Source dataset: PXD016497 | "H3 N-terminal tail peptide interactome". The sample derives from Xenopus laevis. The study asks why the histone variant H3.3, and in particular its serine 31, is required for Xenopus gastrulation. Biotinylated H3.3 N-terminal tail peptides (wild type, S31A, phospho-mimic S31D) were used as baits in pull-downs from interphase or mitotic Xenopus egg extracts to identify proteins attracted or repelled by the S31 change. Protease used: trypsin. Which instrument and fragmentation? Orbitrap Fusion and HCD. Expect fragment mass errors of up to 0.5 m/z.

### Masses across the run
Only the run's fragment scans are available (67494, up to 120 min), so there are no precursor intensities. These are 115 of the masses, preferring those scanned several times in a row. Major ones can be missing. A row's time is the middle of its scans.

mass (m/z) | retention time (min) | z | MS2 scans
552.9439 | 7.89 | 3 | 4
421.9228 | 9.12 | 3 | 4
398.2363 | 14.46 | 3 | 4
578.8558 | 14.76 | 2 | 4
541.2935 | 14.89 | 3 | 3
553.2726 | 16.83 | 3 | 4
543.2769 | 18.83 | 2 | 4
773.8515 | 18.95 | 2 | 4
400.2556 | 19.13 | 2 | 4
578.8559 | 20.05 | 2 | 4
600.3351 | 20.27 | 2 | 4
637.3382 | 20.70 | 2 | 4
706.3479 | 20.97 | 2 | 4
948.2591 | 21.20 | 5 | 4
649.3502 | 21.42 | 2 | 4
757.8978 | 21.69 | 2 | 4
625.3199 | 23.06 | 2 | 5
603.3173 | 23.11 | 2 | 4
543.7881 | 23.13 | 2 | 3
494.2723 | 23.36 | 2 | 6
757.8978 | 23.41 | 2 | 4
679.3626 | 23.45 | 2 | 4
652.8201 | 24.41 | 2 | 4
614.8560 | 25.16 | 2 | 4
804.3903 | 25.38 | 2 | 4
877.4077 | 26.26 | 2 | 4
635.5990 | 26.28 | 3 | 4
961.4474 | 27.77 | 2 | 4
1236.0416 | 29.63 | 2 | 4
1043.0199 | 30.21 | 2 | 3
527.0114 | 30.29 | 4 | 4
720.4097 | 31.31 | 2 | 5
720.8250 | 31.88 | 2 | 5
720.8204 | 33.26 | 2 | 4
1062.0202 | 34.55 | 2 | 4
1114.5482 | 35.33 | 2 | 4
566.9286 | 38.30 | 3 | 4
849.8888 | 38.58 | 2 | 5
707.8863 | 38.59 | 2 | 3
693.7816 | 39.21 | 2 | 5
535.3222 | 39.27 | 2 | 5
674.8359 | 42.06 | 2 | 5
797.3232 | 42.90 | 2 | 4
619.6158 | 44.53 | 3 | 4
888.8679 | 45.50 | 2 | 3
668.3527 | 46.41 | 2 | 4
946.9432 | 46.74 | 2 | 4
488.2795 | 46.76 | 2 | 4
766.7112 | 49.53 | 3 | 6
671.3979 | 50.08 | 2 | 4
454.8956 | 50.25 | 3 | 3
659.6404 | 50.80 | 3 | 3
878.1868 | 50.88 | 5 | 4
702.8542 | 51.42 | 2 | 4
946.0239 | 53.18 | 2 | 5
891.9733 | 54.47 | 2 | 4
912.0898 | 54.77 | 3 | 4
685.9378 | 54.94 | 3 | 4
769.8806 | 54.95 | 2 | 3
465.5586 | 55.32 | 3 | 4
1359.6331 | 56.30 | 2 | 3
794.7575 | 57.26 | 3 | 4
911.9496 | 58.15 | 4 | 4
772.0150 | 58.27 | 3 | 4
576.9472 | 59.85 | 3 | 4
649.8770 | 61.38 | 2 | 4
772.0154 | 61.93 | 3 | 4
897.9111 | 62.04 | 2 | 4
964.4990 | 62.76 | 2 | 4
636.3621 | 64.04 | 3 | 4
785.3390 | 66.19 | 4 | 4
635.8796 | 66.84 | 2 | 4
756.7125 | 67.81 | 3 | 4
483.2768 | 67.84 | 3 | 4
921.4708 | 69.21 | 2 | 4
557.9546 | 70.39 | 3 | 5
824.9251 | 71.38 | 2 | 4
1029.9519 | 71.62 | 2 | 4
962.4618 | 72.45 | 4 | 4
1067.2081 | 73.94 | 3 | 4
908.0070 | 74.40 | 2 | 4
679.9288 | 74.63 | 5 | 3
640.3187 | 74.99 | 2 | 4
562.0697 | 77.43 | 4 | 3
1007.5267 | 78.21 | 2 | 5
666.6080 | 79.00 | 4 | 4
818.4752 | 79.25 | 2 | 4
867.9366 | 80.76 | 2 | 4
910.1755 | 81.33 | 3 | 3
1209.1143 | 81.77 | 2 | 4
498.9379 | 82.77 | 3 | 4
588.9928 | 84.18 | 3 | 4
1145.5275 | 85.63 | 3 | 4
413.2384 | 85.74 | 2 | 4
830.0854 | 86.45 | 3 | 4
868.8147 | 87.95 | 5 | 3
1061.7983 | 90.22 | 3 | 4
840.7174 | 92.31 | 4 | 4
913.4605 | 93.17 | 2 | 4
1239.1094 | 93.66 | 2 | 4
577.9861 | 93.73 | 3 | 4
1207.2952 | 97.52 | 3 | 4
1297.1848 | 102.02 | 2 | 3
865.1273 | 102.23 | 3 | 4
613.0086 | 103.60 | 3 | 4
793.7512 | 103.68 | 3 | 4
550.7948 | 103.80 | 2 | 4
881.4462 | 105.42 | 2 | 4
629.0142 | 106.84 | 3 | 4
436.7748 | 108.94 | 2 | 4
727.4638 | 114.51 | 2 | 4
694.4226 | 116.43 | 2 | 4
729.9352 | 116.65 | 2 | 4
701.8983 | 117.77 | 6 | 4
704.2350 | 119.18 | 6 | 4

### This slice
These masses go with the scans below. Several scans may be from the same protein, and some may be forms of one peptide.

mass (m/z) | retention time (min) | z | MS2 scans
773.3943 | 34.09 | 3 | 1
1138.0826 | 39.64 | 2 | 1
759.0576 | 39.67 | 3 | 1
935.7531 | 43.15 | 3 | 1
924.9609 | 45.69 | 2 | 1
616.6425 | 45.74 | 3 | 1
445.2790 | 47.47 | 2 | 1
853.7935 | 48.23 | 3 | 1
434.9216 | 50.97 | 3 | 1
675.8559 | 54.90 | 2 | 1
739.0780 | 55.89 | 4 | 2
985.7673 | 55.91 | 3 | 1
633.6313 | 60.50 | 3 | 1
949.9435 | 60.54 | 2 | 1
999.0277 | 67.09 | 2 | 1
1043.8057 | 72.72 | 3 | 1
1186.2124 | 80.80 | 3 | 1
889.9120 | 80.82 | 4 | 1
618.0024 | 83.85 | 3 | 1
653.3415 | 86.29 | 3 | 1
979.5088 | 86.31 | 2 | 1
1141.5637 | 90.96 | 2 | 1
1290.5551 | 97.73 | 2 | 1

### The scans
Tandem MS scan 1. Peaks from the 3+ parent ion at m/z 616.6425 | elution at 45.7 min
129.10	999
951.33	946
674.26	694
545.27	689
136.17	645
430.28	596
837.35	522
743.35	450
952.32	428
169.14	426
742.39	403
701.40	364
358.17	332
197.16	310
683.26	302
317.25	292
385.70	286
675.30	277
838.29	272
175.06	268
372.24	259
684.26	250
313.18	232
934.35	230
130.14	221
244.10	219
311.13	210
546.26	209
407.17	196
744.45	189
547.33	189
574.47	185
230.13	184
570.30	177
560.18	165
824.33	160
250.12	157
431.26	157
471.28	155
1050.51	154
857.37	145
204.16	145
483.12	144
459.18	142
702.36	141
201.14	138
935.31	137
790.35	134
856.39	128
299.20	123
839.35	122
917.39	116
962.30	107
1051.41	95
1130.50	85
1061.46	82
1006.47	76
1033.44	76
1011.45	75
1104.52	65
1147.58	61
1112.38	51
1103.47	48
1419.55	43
Likeliest peptide: ENKESLPVNYEDLAAR (confidence 99%)
From: DNA replication licensing factor mcm2 (mcm2, P55861)
Peak annotations: 951.33 is y8; 674.26 is y6; 545.27 is y5; 136.17 is Imm-Y; 430.28 is y4; 837.35 is y7; 952.32 is y8 iso1; 701.40 is b6; 683.26 is b6-H2O; 317.25 is y3; 675.30 is y6 iso1; 838.29 is y7 iso1; 175.06 is y1; 372.24 is b3; 934.35 is y8-NH3; 244.10 is b2; 546.26 is y5 iso1; 574.47 is y10(2+); 570.30 is b5-H2O; 560.18 is a5; 431.26 is y4 iso1; 1050.51 is y9; 483.12 is b4-H2O; 702.36 is b6 iso1; 935.31 is y8-NH3 iso1; 299.20 is y3-H2O; 1051.41 is y9 iso1; 1130.50 is y10-NH3; 1033.44 is y9-NH3; 1011.45 is b9; 1147.58 is y10

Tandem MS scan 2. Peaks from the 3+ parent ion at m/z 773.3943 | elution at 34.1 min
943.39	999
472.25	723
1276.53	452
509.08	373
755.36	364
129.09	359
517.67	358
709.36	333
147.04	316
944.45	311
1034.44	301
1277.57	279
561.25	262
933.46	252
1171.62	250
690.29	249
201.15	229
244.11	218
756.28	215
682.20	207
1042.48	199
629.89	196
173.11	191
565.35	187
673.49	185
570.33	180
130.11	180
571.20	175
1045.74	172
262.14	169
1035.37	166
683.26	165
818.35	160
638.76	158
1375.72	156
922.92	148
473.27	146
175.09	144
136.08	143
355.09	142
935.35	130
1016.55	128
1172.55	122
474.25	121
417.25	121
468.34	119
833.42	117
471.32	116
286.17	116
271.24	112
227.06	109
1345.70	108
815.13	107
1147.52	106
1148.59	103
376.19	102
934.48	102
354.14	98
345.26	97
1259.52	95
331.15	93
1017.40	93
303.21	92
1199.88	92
Likeliest peptide: NRYGAQQDTIEVPEKDLVDK (confidence 99%)
From: DNA replication licensing factor mcm2 (mcm2, P55861)
Peak annotations: 943.39 is y8; 472.25 is y8(2+); 1276.53 is b11; 129.09 is y1-H2O; 517.67 is b9(2+); 147.04 is y1; 944.45 is y8 iso1; 1034.44 is b9; 1277.57 is b11 iso1; 933.46 is b8; 1171.62 is y10; 690.29 is b6; 244.11 is y2-H2O; 1042.48 is y9; 629.89 is b11-H2O(2+); 565.35 is b10-H2O(2+); 262.14 is y2; 1035.37 is b9 iso1; 818.35 is b7; 638.76 is b11(2+); 1375.72 is b12; 922.92 is b16(2+); 1172.55 is y10 iso1; 474.25 is y4; 271.24 is b2; 815.13 is y14(2+); 1147.52 is b10; 934.48 is b8 iso1

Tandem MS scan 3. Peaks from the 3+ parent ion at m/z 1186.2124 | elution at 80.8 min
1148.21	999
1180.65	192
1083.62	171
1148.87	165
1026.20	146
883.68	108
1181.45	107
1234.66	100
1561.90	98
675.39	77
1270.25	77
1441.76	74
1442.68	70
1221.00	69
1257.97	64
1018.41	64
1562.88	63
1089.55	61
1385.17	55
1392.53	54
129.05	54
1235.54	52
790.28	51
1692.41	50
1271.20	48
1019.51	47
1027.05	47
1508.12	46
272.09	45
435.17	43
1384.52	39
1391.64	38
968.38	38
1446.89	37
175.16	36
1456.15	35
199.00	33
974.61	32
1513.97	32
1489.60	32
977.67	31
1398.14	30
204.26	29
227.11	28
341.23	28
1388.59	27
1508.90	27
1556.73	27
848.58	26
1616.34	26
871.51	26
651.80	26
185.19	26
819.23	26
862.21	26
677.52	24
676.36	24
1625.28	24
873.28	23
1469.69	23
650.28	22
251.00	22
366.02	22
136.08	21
Likeliest peptide: DYRPISELDRYEVEGLDDEEDVEDLTASQR (confidence 90%)
From: DNA replication licensing factor mcm2 (mcm2, P55861)
Peak annotations: 1148.21 is b19(2+); 1180.65 is precursor-H2O(3+); 1083.62 is b18(2+); 1026.20 is b17(2+); 883.68 is b14(2+); 1234.66 is y21(2+); 1561.90 is y27(2+); 675.39 is y6; 1270.25 is b21(2+); 1441.76 is b24(2+); 1018.41 is y9; 1089.55 is b9; 790.28 is y7; 1019.51 is y9 iso1; 435.17 is b3; 968.38 is b16(2+); 175.16 is y1; 974.61 is b8; 676.36 is y6 iso1; 251.00 is a2; 136.08 is Imm-Y

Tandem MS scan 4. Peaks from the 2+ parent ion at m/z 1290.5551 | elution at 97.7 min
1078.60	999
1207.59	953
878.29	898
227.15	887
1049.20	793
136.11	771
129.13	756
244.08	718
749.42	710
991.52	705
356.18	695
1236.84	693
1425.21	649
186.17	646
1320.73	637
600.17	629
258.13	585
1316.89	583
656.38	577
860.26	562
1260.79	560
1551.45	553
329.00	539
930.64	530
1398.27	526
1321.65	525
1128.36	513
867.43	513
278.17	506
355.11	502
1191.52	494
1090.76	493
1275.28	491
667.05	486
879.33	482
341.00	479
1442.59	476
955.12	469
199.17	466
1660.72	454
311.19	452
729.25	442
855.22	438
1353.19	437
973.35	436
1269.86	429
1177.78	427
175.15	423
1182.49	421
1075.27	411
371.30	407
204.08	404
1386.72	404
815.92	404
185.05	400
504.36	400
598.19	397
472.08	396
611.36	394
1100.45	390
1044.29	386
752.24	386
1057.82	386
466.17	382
Likeliest peptide: AAEGAPEEDEEMIESIENLEDMK with an M+1 precursor (confidence 99%)
From: DNA replication licensing factor mcm2 (mcm2, P55861)
Peak annotations: 1078.60 is y9; 1207.59 is y10; 878.29 is y7; 129.13 is y1-H2O; 244.08 is a3; 749.42 is y6; 991.52 is y8; 1320.73 is y11; 329.00 is b4; 1321.65 is y11 iso1; 1128.36 is b11; 278.17 is y2; 1090.76 is y18(2+); 879.33 is y7 iso1; 311.19 is b4-H2O

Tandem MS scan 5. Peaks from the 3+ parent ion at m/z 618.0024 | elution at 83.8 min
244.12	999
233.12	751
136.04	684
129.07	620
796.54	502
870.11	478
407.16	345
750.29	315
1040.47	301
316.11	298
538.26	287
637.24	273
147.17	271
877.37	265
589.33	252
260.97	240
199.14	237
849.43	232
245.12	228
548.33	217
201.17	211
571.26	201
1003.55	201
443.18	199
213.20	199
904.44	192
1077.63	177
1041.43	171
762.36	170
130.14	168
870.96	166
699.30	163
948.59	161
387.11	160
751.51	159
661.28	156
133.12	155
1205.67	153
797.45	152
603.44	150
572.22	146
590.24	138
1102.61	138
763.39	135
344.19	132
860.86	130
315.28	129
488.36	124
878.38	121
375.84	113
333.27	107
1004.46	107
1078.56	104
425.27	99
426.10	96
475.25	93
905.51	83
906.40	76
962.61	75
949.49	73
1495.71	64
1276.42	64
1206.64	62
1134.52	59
Likeliest peptide: IFDEAAKEVVLVMYPK (confidence 99%)
From: DNA replication licensing factor mcm2 (mcm2, P55861)
Peak annotations: 244.12 is y2; 233.12 is a2; 136.04 is Imm-Y; 129.07 is y1-H2O; 796.54 is y14(2+); 870.11 is y15(2+); 407.16 is y3; 750.29 is y6; 538.26 is y4; 637.24 is y5; 147.17 is y1; 260.97 is b2; 849.43 is y7; 1003.55 is b9; 904.44 is b8; 1077.63 is y9; 948.59 is y8; 1205.67 is y10; 603.44 is y10(2+); 1102.61 is b10; 860.86 is y15-H2O(2+); 375.84 is y6(2+); 1004.46 is b9 iso1; 1078.56 is y9 iso1; 425.27 is y7(2+); 475.25 is y8(2+); 905.51 is b8 iso1; 949.49 is y8 iso1; 1206.64 is y10 iso1

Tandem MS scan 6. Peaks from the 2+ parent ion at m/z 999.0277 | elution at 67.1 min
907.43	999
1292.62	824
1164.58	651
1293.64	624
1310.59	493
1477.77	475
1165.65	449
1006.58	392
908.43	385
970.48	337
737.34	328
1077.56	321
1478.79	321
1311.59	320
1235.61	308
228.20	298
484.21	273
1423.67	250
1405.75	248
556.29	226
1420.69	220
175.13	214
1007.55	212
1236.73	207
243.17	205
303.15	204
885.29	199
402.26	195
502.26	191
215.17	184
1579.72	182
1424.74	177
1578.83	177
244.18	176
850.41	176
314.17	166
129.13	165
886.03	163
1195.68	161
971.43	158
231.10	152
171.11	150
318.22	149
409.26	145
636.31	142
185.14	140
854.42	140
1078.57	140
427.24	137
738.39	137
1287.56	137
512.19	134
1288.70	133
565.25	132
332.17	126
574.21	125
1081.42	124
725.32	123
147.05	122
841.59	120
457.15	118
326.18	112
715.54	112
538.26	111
Likeliest peptide: AVFTTGQGASAVGLTAYVQR (confidence 99%)
From: DNA replication licensing factor mcm2 (mcm2, P55861)
Peak annotations: 907.43 is y8; 1292.62 is y13; 1164.58 is y11; 1293.64 is y13 iso1; 1477.77 is y15; 1165.65 is y11 iso1; 1006.58 is y9; 908.43 is y8 iso1; 737.34 is y6; 1077.56 is y10; 1478.79 is y15 iso1; 1235.61 is y12; 1420.69 is y14; 175.13 is y1; 1007.55 is y9 iso1; 1236.73 is y12 iso1; 303.15 is y2; 402.26 is y3; 502.26 is b5-H2O; 1579.72 is y16 iso1; 1578.83 is y16; 850.41 is y7; 171.11 is b2; 318.22 is b3; 636.31 is y5; 1078.57 is y10 iso1; 738.39 is y6 iso1; 565.25 is y4

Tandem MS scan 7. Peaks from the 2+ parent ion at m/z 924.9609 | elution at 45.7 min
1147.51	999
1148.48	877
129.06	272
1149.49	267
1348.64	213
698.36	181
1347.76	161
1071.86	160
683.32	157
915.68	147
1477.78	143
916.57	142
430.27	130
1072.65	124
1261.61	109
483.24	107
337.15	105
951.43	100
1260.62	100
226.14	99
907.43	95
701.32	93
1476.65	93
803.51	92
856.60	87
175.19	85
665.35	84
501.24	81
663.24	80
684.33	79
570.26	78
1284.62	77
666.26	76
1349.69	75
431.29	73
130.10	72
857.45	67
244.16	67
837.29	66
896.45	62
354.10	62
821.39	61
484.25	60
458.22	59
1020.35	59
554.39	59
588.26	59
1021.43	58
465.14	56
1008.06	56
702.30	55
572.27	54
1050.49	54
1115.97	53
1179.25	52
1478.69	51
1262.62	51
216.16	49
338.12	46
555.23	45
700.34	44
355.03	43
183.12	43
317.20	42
Likeliest peptide: ENKESLPVNYEDLAAR with an M+1 precursor (confidence 99%)
From: DNA replication licensing factor mcm2 (mcm2, P55861)
Peak annotations: 1147.51 is y10; 1148.48 is y10 iso1; 1347.76 is y12; 683.32 is b6-H2O; 915.68 is precursor-H2O(2+); 430.27 is y4; 483.24 is b4-H2O; 951.43 is y8; 1260.62 is y11; 226.14 is b2-H2O; 701.32 is b6; 1476.65 is y13; 175.19 is y1; 665.35 is y12-H2O(2+); 501.24 is b4; 570.26 is b5-H2O; 244.16 is b2; 837.29 is y7; 354.10 is b3-H2O; 588.26 is b5; 702.30 is b6 iso1; 1050.49 is y9; 216.16 is a2; 317.20 is y3

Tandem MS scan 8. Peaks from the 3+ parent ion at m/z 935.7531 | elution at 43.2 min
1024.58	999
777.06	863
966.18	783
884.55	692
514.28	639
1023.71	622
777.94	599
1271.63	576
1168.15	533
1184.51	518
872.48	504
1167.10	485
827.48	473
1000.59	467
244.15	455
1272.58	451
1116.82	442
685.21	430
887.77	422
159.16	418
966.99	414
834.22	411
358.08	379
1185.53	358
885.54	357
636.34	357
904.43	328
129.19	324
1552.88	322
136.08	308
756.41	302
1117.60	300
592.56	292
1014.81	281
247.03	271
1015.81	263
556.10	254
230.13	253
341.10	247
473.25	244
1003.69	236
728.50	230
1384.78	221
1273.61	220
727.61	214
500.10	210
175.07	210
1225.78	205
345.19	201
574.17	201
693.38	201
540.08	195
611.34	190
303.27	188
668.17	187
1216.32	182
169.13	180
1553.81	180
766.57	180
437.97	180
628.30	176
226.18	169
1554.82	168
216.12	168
Likeliest peptide: NDQDTWDYTNPALSGQGDAAGNPNKR (confidence 99%)
From: a variant or close relative of Heterogeneous nuclear ribonucleoprotein L (hnrnpl.L, A0A1L8F917)
Peak annotations: 777.06 is y16(2+); 966.18 is y19(2+); 884.55 is y18(2+); 514.28 is y4; 1023.71 is y20(2+); 1271.63 is y13; 1184.51 is y12; 1167.10 is y22(2+); 827.48 is y8; 1272.58 is y13 iso1; 1116.82 is y21(2+); 685.21 is y6; 159.16 is Imm-W; 834.22 is y17(2+); 358.08 is b3; 1185.53 is y12 iso1; 636.34 is y13(2+); 1552.88 is y16; 136.08 is Imm-Y; 756.41 is y7; 556.10 is b5-H2O; 230.13 is b2; 341.10 is b3-NH3; 473.25 is b4; 728.50 is y15(2+); 1384.78 is y14; 175.07 is y1; 574.17 is b5; 611.34 is y5-NH3; 303.27 is y2; 1553.81 is y16 iso1; 628.30 is y5

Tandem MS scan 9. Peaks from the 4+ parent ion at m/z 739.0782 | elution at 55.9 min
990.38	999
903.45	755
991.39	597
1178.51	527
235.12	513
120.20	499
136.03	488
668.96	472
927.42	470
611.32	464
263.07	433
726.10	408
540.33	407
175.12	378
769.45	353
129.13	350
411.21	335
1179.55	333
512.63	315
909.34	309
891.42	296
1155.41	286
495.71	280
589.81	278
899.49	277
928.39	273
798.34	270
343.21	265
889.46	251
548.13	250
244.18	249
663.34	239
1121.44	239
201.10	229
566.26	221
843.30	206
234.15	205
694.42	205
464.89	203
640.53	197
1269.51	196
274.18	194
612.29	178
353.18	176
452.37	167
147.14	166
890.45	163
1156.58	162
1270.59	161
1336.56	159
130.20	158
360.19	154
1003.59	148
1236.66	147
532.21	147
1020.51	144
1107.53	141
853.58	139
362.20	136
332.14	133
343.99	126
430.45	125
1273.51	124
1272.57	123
Likeliest peptide: FDVPHTTEPMNFSNGTGMSYEAEHVR (confidence 99%)
From: Trans-1,2-dihydrobenzene-1,2-diol dehydrogenase (dhdh, Q6DKE0)
Peak annotations: 990.38 is y8; 903.45 is y7; 991.39 is y8 iso1; 1178.51 is y10; 235.12 is a2; 120.20 is Imm-F; 136.03 is Imm-Y; 668.96 is y12(2+); 927.42 is b8; 611.32 is y5; 263.07 is b2; 726.10 is y13(2+); 540.33 is y4; 175.12 is y1; 769.45 is y14(2+); 411.21 is y3; 512.63 is b9(2+); 1155.41 is b10; 495.71 is y8(2+); 589.81 is y10(2+); 928.39 is b8 iso1; 798.34 is b7; 1121.44 is y9; 843.30 is y15(2+); 640.53 is y11(2+); 1269.51 is b11; 274.18 is y2; 612.29 is y5 iso1; 452.37 is y7(2+); 1156.58 is b10 iso1; 1270.59 is b11 iso1; 1336.56 is y12; 1107.53 is b20(2+); 362.20 is b3

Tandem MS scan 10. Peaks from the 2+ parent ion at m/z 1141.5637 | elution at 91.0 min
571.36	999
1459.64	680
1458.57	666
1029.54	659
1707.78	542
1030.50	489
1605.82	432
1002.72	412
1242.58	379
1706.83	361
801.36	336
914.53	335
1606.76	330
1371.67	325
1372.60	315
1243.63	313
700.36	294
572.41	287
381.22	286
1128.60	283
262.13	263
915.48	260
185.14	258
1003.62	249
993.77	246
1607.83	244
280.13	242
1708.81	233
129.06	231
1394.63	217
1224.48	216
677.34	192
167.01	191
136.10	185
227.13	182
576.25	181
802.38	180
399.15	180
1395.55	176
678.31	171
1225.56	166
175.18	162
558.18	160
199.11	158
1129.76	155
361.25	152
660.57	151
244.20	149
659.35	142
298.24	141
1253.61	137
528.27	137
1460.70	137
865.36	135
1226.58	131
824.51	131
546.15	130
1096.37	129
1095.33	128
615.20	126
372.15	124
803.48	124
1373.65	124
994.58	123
Likeliest peptide: YDPSLTFSENVDLTEPIVSR (confidence 99%)
From: DNA replication licensing factor mcm2 (mcm2, P55861)
Peak annotations: 571.36 is y5; 1459.64 is y13 iso1; 1458.57 is y13; 1029.54 is y9; 1030.50 is y9 iso1; 1605.82 is y14; 1002.72 is y18(2+); 1242.58 is y11; 1706.83 is y15; 801.36 is y7; 914.53 is y8; 1606.76 is y14 iso1; 1371.67 is y12; 1372.60 is y12 iso1; 1243.63 is y11 iso1; 700.36 is y6; 572.41 is y5 iso1; 1128.60 is y10; 262.13 is y2; 677.34 is b6; 576.25 is b5; 802.38 is y7 iso1; 175.18 is y1; 558.18 is b5-H2O; 1129.76 is y10 iso1; 361.25 is y3; 244.20 is y2-H2O; 659.35 is b6-H2O; 1253.61 is b11

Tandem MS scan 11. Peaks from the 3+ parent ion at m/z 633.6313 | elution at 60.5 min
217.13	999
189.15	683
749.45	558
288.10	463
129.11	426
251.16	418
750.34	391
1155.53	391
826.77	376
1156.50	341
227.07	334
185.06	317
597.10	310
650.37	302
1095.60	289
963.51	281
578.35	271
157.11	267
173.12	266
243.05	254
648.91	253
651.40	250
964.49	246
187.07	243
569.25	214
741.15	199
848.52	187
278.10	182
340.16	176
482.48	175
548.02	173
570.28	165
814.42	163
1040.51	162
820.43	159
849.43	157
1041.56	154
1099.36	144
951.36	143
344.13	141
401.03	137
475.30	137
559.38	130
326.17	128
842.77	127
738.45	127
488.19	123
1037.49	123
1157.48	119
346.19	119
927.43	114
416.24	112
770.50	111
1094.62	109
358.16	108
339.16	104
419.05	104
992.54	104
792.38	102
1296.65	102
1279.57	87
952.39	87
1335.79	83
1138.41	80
Likeliest peptide: SEALETLGFMNHYQMK (confidence 99%)
From: Heterogeneous nuclear ribonucleoprotein L (hnrnpl.L, A0A1L8F917)
Peak annotations: 217.13 is b2; 189.15 is a2; 288.10 is b3; 129.11 is y1-H2O; 1155.53 is y9; 1156.50 is y9 iso1; 597.10 is b11(2+); 578.35 is y9(2+); 569.25 is y4; 278.10 is y2; 820.43 is y6; 951.36 is y7; 401.03 is b4 or b8(2+); 738.45 is b13-H2O(2+); 952.39 is y7 iso1

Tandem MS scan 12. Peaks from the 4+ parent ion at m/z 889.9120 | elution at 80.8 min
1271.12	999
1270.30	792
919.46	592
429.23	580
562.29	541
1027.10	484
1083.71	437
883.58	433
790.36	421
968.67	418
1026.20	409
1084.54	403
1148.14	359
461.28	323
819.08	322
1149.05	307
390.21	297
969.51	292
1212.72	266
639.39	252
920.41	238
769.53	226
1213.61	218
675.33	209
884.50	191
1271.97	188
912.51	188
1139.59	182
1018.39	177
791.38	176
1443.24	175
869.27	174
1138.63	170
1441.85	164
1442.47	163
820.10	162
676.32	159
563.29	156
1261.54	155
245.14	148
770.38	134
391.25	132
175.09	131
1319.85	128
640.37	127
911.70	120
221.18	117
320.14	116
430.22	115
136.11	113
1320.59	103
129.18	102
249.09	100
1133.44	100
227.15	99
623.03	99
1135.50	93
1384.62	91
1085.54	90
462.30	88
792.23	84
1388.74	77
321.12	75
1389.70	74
The same neutral mass as scan 3, at another charge and at about the same time. Shared peaks include that scan's b17(2+), b18(2+), b21(2+), b24(2+), y1, y6, y7 and y9.
Likeliest peptide: DYRPISELDRYEVEGLDDEEDVEDLTASQR (confidence 99%)
From: DNA replication licensing factor mcm2 (mcm2, P55861)
Peak annotations: 1270.30 is b21(2+); 919.46 is y8; 562.29 is y5; 1083.71 is b18(2+); 883.58 is b14(2+); 790.36 is y7; 968.67 is b16(2+); 1026.20 is b17(2+); 1148.14 is b19(2+) or y29(3+); 461.28 is y4; 819.08 is b13(2+); 390.21 is y3; 1212.72 is b20(2+); 920.41 is y8 iso1; 769.53 is b12(2+); 675.33 is y6; 1018.39 is y9; 791.38 is y7 iso1; 1441.85 is b24(2+); 563.29 is y5 iso1; 1261.54 is b21-NH3(2+) or b21-H2O(2+); 175.09 is y1; 1319.85 is b22(2+); 136.11 is Imm-Y; 1133.44 is y10; 462.30 is y4 iso1

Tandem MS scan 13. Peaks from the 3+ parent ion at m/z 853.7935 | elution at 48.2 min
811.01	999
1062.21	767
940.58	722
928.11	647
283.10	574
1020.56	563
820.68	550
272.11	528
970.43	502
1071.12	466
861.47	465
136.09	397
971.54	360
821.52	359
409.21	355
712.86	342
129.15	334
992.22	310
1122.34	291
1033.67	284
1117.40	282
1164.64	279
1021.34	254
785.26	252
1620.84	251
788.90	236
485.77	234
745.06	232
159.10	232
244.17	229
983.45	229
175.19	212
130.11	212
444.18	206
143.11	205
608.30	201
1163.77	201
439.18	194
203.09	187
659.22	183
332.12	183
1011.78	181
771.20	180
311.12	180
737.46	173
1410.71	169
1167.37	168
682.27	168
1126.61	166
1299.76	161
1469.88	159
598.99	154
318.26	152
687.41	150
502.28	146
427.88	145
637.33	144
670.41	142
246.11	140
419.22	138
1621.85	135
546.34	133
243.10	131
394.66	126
Against scan 6, the neutral mass is about 562.32 Da heavier. Recurring here: that scan's b3. Shifted by that mass: that scan's y1 to 737.46 (y6 here), y6 to 1299.76 (y11 here), y8 to 1469.88 (y13 here).
Likeliest peptide: AVFTTGQGASAVGLTAYVQRHPVTK (confidence 90%)
From: DNA replication licensing factor mcm2 (mcm2, P55861)
Peak annotations: 1062.21 is y21-H2O(2+); 928.11 is y18(2+); 1020.56 is y20(2+); 820.68 is y15(2+); 1071.12 is y21(2+); 136.09 is Imm-Y; 129.15 is y1-H2O; 992.22 is y19(2+); 785.26 is y14(2+); 444.18 is y4; 143.11 is a2; 1011.78 is y20-H2O(2+); 737.46 is y6; 1299.76 is y11; 1469.88 is y13; 318.26 is b3; 687.41 is b7-H2O; 502.28 is b5-H2O; 419.22 is b4

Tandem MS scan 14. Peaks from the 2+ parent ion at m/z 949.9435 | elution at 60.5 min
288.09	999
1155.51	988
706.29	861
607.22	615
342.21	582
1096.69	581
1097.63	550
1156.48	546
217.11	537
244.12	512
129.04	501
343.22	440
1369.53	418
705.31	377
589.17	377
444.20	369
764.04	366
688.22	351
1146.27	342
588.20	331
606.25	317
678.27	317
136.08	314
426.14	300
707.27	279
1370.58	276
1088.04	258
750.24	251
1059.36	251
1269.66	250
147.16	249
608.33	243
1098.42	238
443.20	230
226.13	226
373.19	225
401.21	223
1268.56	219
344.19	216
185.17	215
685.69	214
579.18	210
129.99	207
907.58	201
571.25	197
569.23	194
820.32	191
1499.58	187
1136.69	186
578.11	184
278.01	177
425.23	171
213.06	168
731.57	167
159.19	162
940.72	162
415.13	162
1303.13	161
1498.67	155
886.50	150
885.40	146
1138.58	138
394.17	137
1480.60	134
The same neutral mass as scan 11, in a different charge state and at about the same time. The peaks in common include scan 11's b2, b3, y2, y4, y6 and y9.
Likeliest peptide: SEALETLGFMNHYQMK (confidence 99%)
From: Heterogeneous nuclear ribonucleoprotein L (hnrnpl.L, A0A1L8F917)
Peak annotations: 288.09 is b3; 1155.51 is y9; 706.29 is y5; 1156.48 is y9 iso1; 217.11 is b2; 129.04 is y1-H2O; 1369.53 is y11; 688.22 is y5-H2O; 136.08 is Imm-Y; 707.27 is y5 iso1; 1370.58 is y11 iso1; 147.16 is y1; 1098.42 is y8; 373.19 is a4; 401.21 is b4; 1268.56 is y10; 569.23 is y4; 820.32 is y6; 278.01 is y2; 940.72 is precursor-H2O(2+); 1498.67 is y12; 1480.60 is y12-H2O

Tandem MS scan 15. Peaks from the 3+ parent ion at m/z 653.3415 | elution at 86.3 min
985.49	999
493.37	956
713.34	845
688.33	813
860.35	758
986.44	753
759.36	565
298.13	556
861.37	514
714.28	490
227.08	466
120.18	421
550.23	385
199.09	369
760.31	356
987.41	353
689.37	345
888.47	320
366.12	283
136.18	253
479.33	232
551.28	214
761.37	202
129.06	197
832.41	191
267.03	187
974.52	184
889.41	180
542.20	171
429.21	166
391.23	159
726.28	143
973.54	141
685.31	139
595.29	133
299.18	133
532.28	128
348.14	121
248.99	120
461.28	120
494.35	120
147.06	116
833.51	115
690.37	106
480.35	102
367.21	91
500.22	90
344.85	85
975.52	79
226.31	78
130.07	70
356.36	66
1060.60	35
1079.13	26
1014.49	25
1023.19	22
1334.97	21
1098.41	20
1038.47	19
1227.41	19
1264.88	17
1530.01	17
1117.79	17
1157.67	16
Likeliest peptide: EHVLAYFLPEAPAEMLK (confidence 99%)
From: DNA replication licensing factor mcm2 (mcm2, P55861)
Peak annotations: 985.49 is y9; 493.37 is y9(2+); 713.34 is b6; 688.33 is y6; 860.35 is b7; 986.44 is y9 iso1; 759.36 is y7; 861.37 is b7 iso1; 714.28 is b6 iso1; 120.18 is Imm-F; 550.23 is b5; 760.31 is y7 iso1; 689.37 is y6 iso1; 888.47 is y8; 366.12 is b3; 136.18 is Imm-Y; 479.33 is b4; 129.06 is y1-H2O; 832.41 is a7; 267.03 is b2; 889.41 is y8 iso1; 391.23 is y3; 973.54 is b8; 685.31 is a6; 532.28 is b5-H2O; 348.14 is b3-H2O; 248.99 is b2-H2O; 461.28 is b4-H2O; 147.06 is y1; 480.35 is b4 iso1; 367.21 is b3 iso1; 344.85 is y6(2+); 1098.41 is y10

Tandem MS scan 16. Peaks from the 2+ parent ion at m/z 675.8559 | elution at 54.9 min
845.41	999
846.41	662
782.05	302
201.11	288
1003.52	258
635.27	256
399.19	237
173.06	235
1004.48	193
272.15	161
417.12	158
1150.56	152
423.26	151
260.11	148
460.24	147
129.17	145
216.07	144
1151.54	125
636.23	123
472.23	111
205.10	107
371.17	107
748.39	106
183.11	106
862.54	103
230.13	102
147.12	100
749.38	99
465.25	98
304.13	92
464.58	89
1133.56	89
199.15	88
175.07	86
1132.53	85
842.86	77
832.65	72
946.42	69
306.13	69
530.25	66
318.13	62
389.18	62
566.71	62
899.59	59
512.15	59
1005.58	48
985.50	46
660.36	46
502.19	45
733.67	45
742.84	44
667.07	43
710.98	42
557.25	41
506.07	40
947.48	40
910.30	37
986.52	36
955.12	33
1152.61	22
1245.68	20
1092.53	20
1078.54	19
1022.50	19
Likeliest peptide: AEFGTPIYTVPR (confidence 99%)
From: Trans-1,2-dihydrobenzene-1,2-diol dehydrogenase (dhdh, Q6DKE0)
Peak annotations: 845.41 is y7; 846.41 is y7 iso1; 201.11 is b2; 1003.52 is y9; 635.27 is y5; 173.06 is a2; 1004.48 is y9 iso1; 272.15 is y2; 1150.56 is y10; 423.26 is y7(2+); 1151.54 is y10 iso1; 636.23 is y5 iso1; 472.23 is y4; 371.17 is y3; 748.39 is y6; 183.11 is b2-H2O; 1133.56 is y10-NH3; 175.07 is y1; 1132.53 is y10-H2O; 946.42 is y8; 566.71 is y10-H2O(2+); 985.50 is y9-H2O; 502.19 is y9(2+); 506.07 is b5; 947.48 is y8 iso1

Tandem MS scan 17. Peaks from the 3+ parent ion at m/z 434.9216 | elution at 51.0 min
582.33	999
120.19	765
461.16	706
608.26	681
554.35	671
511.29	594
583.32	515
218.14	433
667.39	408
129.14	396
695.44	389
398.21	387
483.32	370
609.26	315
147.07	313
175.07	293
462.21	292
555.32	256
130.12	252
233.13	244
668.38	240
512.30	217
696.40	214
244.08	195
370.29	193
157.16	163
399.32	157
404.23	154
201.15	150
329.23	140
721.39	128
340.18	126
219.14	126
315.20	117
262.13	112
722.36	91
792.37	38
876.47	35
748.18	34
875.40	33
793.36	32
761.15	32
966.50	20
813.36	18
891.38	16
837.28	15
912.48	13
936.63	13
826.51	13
Likeliest peptide: RGLALALFGGEAK (confidence 99%)
From: DNA replication licensing factor mcm2 (mcm2, P55861)
Peak annotations: 582.33 is b6; 120.19 is Imm-F; 461.16 is y5; 608.26 is y6; 511.29 is b5; 583.32 is b6 iso1; 218.14 is y2; 129.14 is a1 or y1-H2O; 695.44 is b7; 398.21 is b4; 483.32 is a5; 609.26 is y6 iso1; 147.07 is y1; 462.21 is y5 iso1; 512.30 is b5 iso1; 696.40 is b7 iso1; 370.29 is a4; 404.23 is y4; 201.15 is y2-NH3; 329.23 is y3-H2O; 721.39 is y7; 792.37 is y8

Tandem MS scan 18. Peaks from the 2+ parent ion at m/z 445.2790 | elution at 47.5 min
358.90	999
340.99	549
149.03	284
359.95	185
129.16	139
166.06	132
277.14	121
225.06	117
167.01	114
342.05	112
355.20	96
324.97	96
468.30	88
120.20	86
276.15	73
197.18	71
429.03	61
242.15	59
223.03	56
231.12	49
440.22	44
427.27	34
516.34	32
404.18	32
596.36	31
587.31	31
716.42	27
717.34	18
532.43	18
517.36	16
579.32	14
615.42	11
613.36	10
Likeliest peptide: KLIIQQF (confidence 90%)
From: DNA replication licensing factor mcm2 (mcm2, P55861)
Peak annotations: 149.03 is y1-NH3; 166.06 is y1; 277.14 is y2-NH3; 225.06 is b2-NH3; 355.20 is b3; 468.30 is b4; 120.20 is Imm-F; 276.15 is y2-H2O; 242.15 is b2; 404.18 is y3-H2O; 596.36 is b5; 579.32 is b5-NH3

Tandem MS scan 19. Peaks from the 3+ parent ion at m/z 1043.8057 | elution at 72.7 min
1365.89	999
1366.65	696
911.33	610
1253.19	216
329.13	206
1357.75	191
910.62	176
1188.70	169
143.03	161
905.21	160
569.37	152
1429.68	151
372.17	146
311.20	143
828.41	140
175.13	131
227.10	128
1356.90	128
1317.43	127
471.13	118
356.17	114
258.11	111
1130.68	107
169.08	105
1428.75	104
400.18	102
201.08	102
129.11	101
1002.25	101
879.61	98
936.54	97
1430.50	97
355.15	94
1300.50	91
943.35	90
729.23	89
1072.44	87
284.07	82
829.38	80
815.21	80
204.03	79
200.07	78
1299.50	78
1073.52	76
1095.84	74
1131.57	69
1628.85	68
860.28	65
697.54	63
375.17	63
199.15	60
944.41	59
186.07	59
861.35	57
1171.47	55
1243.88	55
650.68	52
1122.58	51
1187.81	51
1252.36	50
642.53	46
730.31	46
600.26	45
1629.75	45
Likeliest peptide: AAEGAPEEDEEMIESIENLEDMKGHTVR (confidence 99%)
From: DNA replication licensing factor mcm2 (mcm2, P55861)
Peak annotations: 1365.89 is y23(2+); 329.13 is b4; 143.03 is b2; 569.37 is y5; 1429.68 is y25(2+); 372.17 is a5; 311.20 is b4-H2O; 828.41 is y7; 175.13 is y1; 1317.43 is y22(2+); 1130.68 is y19(2+); 1428.75 is y12 or b26(2+); 400.18 is b5; 879.61 is y15(2+); 1300.50 is b24-H2O(2+); 943.35 is y8; 1072.44 is y9; 829.38 is y7 iso1; 815.21 is y14(2+); 1299.50 is y11; 1073.52 is y9 iso1; 1628.85 is y14; 697.54 is y6; 375.17 is y3; 944.41 is y8 iso1; 1629.75 is y14 iso1

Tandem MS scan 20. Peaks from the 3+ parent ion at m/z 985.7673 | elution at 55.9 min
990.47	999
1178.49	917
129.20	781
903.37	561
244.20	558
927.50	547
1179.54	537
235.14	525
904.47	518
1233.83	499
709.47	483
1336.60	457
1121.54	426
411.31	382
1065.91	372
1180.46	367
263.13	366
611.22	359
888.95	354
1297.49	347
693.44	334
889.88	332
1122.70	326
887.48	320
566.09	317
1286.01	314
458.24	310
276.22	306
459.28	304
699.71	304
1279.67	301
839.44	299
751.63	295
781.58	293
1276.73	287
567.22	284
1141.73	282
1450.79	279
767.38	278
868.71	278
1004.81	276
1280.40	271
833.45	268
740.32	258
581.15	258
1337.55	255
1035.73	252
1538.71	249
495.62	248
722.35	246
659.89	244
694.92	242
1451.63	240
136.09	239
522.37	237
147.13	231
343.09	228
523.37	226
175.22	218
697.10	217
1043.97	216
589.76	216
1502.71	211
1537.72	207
Likeliest peptide: FDVPHTTEPMNFSNGTGMSYEAEHVR with an M+2 precursor (confidence 60%) or FDVPHTTEPMNFSN[+0.9840]GTGMSYEAEHVR with an M+1 precursor (confidence 35%)
From: Trans-1,2-dihydrobenzene-1,2-diol dehydrogenase (dhdh, Q6DKE0)
Peak annotations under the best match: 990.47 is y8; 1178.49 is y10; 903.37 is y7; 927.50 is b8; 235.14 is a2; 1336.60 is y12; 1121.54 is y9; 411.31 is y3; 263.13 is b2; 611.22 is y5; 1122.70 is y9 iso1; 1279.67 is y11; 1450.79 is y13; 740.32 is y6; 1337.55 is y12 iso1; 722.35 is y6-H2O; 1451.63 is y13 iso1; 136.09 is Imm-Y; 522.37 is y4-H2O; 175.22 is y1; 589.76 is y10(2+); 1537.72 is y14

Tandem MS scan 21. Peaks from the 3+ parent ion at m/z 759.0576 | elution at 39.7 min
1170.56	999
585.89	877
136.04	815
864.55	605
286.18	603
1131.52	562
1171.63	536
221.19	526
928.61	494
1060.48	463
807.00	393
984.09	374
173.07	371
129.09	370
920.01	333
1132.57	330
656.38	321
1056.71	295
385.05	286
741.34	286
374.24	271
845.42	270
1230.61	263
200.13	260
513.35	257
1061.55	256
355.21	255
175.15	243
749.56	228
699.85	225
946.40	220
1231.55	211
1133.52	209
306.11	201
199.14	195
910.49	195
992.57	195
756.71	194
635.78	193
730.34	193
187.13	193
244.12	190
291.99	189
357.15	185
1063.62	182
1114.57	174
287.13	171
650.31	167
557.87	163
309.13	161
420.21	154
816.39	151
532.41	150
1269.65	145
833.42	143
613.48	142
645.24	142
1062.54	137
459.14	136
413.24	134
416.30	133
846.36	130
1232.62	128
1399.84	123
Likeliest peptide: YGAQQDTIEVPEKDLVDKAR (confidence 99%)
From: DNA replication licensing factor mcm2 (mcm2, P55861)
Peak annotations: 1170.56 is y10; 585.89 is y10(2+); 136.04 is Imm-Y; 864.55 is y15(2+); 1171.63 is y10 iso1; 221.19 is b2; 928.61 is y16(2+); 807.00 is y14(2+); 1056.71 is y19(2+); 374.24 is y3; 175.15 is y1; 699.85 is y12(2+); 992.57 is y17(2+); 756.71 is y13(2+); 635.78 is y11(2+); 730.34 is b13(2+); 291.99 is b3; 357.15 is y3-NH3; 420.21 is b4; 816.39 is y7; 1269.65 is y11; 645.24 is b6-H2O

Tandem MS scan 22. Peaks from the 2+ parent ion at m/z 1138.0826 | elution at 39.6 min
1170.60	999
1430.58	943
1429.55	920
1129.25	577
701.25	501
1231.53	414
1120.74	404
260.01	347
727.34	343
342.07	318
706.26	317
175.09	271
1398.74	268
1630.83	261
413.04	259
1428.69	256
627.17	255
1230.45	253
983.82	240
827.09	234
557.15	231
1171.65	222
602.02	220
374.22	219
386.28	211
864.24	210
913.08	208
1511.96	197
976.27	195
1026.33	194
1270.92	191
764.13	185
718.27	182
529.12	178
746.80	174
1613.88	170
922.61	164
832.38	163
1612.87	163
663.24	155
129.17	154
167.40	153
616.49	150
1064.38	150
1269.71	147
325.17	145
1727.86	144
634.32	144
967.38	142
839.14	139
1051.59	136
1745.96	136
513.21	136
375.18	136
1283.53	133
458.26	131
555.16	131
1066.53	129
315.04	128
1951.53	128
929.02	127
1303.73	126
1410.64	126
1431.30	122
Same neutral mass as scan 21, at another charge and at about the same time. Recurring here: scan 21's y1, y3, y10 and y11.
Likeliest peptide: YGAQQDTIEVPEKDLVDKAR (confidence 90%)
From: DNA replication licensing factor mcm2 (mcm2, P55861)
Peak annotations: 1170.60 is y10; 1129.25 is precursor-H2O(2+); 701.25 is y6; 175.09 is y1; 1398.74 is y12; 1171.65 is y10 iso1; 374.22 is y3; 1511.96 is y13; 1613.88 is y14 iso1; 1612.87 is y14; 663.24 is b6; 1269.71 is y11; 1727.86 is y15

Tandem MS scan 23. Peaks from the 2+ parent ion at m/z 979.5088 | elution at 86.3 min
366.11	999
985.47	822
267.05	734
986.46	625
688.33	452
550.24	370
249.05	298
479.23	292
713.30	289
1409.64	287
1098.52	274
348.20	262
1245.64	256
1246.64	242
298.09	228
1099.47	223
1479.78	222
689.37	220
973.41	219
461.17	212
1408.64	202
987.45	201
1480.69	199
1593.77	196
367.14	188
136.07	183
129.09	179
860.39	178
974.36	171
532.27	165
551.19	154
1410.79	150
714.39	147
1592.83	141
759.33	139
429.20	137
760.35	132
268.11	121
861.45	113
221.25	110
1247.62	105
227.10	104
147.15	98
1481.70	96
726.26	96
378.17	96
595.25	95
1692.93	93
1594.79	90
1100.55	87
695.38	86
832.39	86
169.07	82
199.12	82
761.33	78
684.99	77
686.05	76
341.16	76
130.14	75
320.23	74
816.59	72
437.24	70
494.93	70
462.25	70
The same neutral mass as scan 15, at another charge and at about the same time. The peaks in common include scan 15's b6, b7, b8, y1, y6, y7, y9 and y10.
Likeliest peptide: EHVLAYFLPEAPAEMLK (confidence 99%)
From: DNA replication licensing factor mcm2 (mcm2, P55861)
Peak annotations: 366.11 is b3; 985.47 is y9; 267.05 is b2; 986.46 is y9 iso1; 688.33 is y6; 550.24 is b5; 249.05 is b2-H2O; 479.23 is b4; 713.30 is b6; 1098.52 is y10; 348.20 is b3-H2O; 1245.64 is y11; 1246.64 is y11 iso1; 1099.47 is y10 iso1; 1479.78 is y13; 689.37 is y6 iso1; 973.41 is b8; 461.17 is b4-H2O; 1408.64 is y12; 1480.69 is y13 iso1; 367.14 is b3 iso1; 136.07 is Imm-Y; 129.09 is y1-H2O; 860.39 is b7; 974.36 is b8 iso1; 532.27 is b5-H2O; 551.19 is b5 iso1; 714.39 is b6 iso1; 1592.83 is y14; 759.33 is y7; 861.45 is b7 iso1; 147.15 is y1; 695.38 is b6-H2O; 832.39 is a7; 462.25 is b4-H2O iso1

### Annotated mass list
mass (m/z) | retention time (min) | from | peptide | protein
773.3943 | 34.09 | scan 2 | NRYGAQQDTIEVPEKDLVDK | mcm2
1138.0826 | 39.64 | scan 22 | YGAQQDTIEVPEKDLVDKAR | mcm2
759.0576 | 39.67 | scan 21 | YGAQQDTIEVPEKDLVDKAR | mcm2
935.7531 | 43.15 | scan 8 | NDQDTWDYTNPALSGQGDAAGNPNKR | a variant or close relative of hnrnpl.L
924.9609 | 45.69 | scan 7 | ENKESLPVNYEDLAAR with an M+1 precursor | mcm2
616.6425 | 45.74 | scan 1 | ENKESLPVNYEDLAAR | mcm2
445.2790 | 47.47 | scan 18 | KLIIQQF | mcm2
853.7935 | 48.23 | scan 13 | AVFTTGQGASAVGLTAYVQRHPVTK | mcm2
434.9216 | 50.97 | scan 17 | RGLALALFGGEAK | mcm2
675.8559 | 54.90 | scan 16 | AEFGTPIYTVPR | dhdh
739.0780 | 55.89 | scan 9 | FDVPHTTEPMNFSNGTGMSYEAEHVR | dhdh
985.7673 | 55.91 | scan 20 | FDVPHTTEPMNFSNGTGMSYEAEHVR with an M+2 precursor (uncertain) | dhdh
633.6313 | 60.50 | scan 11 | SEALETLGFMNHYQMK | hnrnpl.L
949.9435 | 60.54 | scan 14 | SEALETLGFMNHYQMK | hnrnpl.L
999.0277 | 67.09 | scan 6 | AVFTTGQGASAVGLTAYVQR | mcm2
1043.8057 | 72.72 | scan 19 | AAEGAPEEDEEMIESIENLEDMKGHTVR | mcm2
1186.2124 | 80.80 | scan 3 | DYRPISELDRYEVEGLDDEEDVEDLTASQR | mcm2
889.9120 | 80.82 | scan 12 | DYRPISELDRYEVEGLDDEEDVEDLTASQR | mcm2
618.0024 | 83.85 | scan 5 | IFDEAAKEVVLVMYPK | mcm2
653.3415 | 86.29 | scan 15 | EHVLAYFLPEAPAEMLK | mcm2
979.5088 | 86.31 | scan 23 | EHVLAYFLPEAPAEMLK | mcm2
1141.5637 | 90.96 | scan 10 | YDPSLTFSENVDLTEPIVSR | mcm2
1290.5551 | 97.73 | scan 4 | AAEGAPEEDEEMIESIENLEDMK with an M+1 precursor | mcm2

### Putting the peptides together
- Scans 1, 2, 3, 4, 5, 6, 7, 10, 12, 13, 15, 17, 18, 19, 21, 22 and 23: 13 peptides of DNA replication licensing factor mcm2 (mcm2, P55861). These scans cover residues 65-94, 141-168, 210-258, 478-490, 528-552, 622-641, 831-852 and 880-886 of its 886 residues.
- Scans 8, 11 and 14: 2 peptides of Heterogeneous nuclear ribonucleoprotein L (hnrnpl.L, A0A1L8F917) or of its close relatives.
- Scans 9, 16 and 20: 2 peptides of Trans-1,2-dihydrobenzene-1,2-diol dehydrogenase (dhdh, Q6DKE0). These scans cover residues 152-163 and 268-293 of its 330 residues.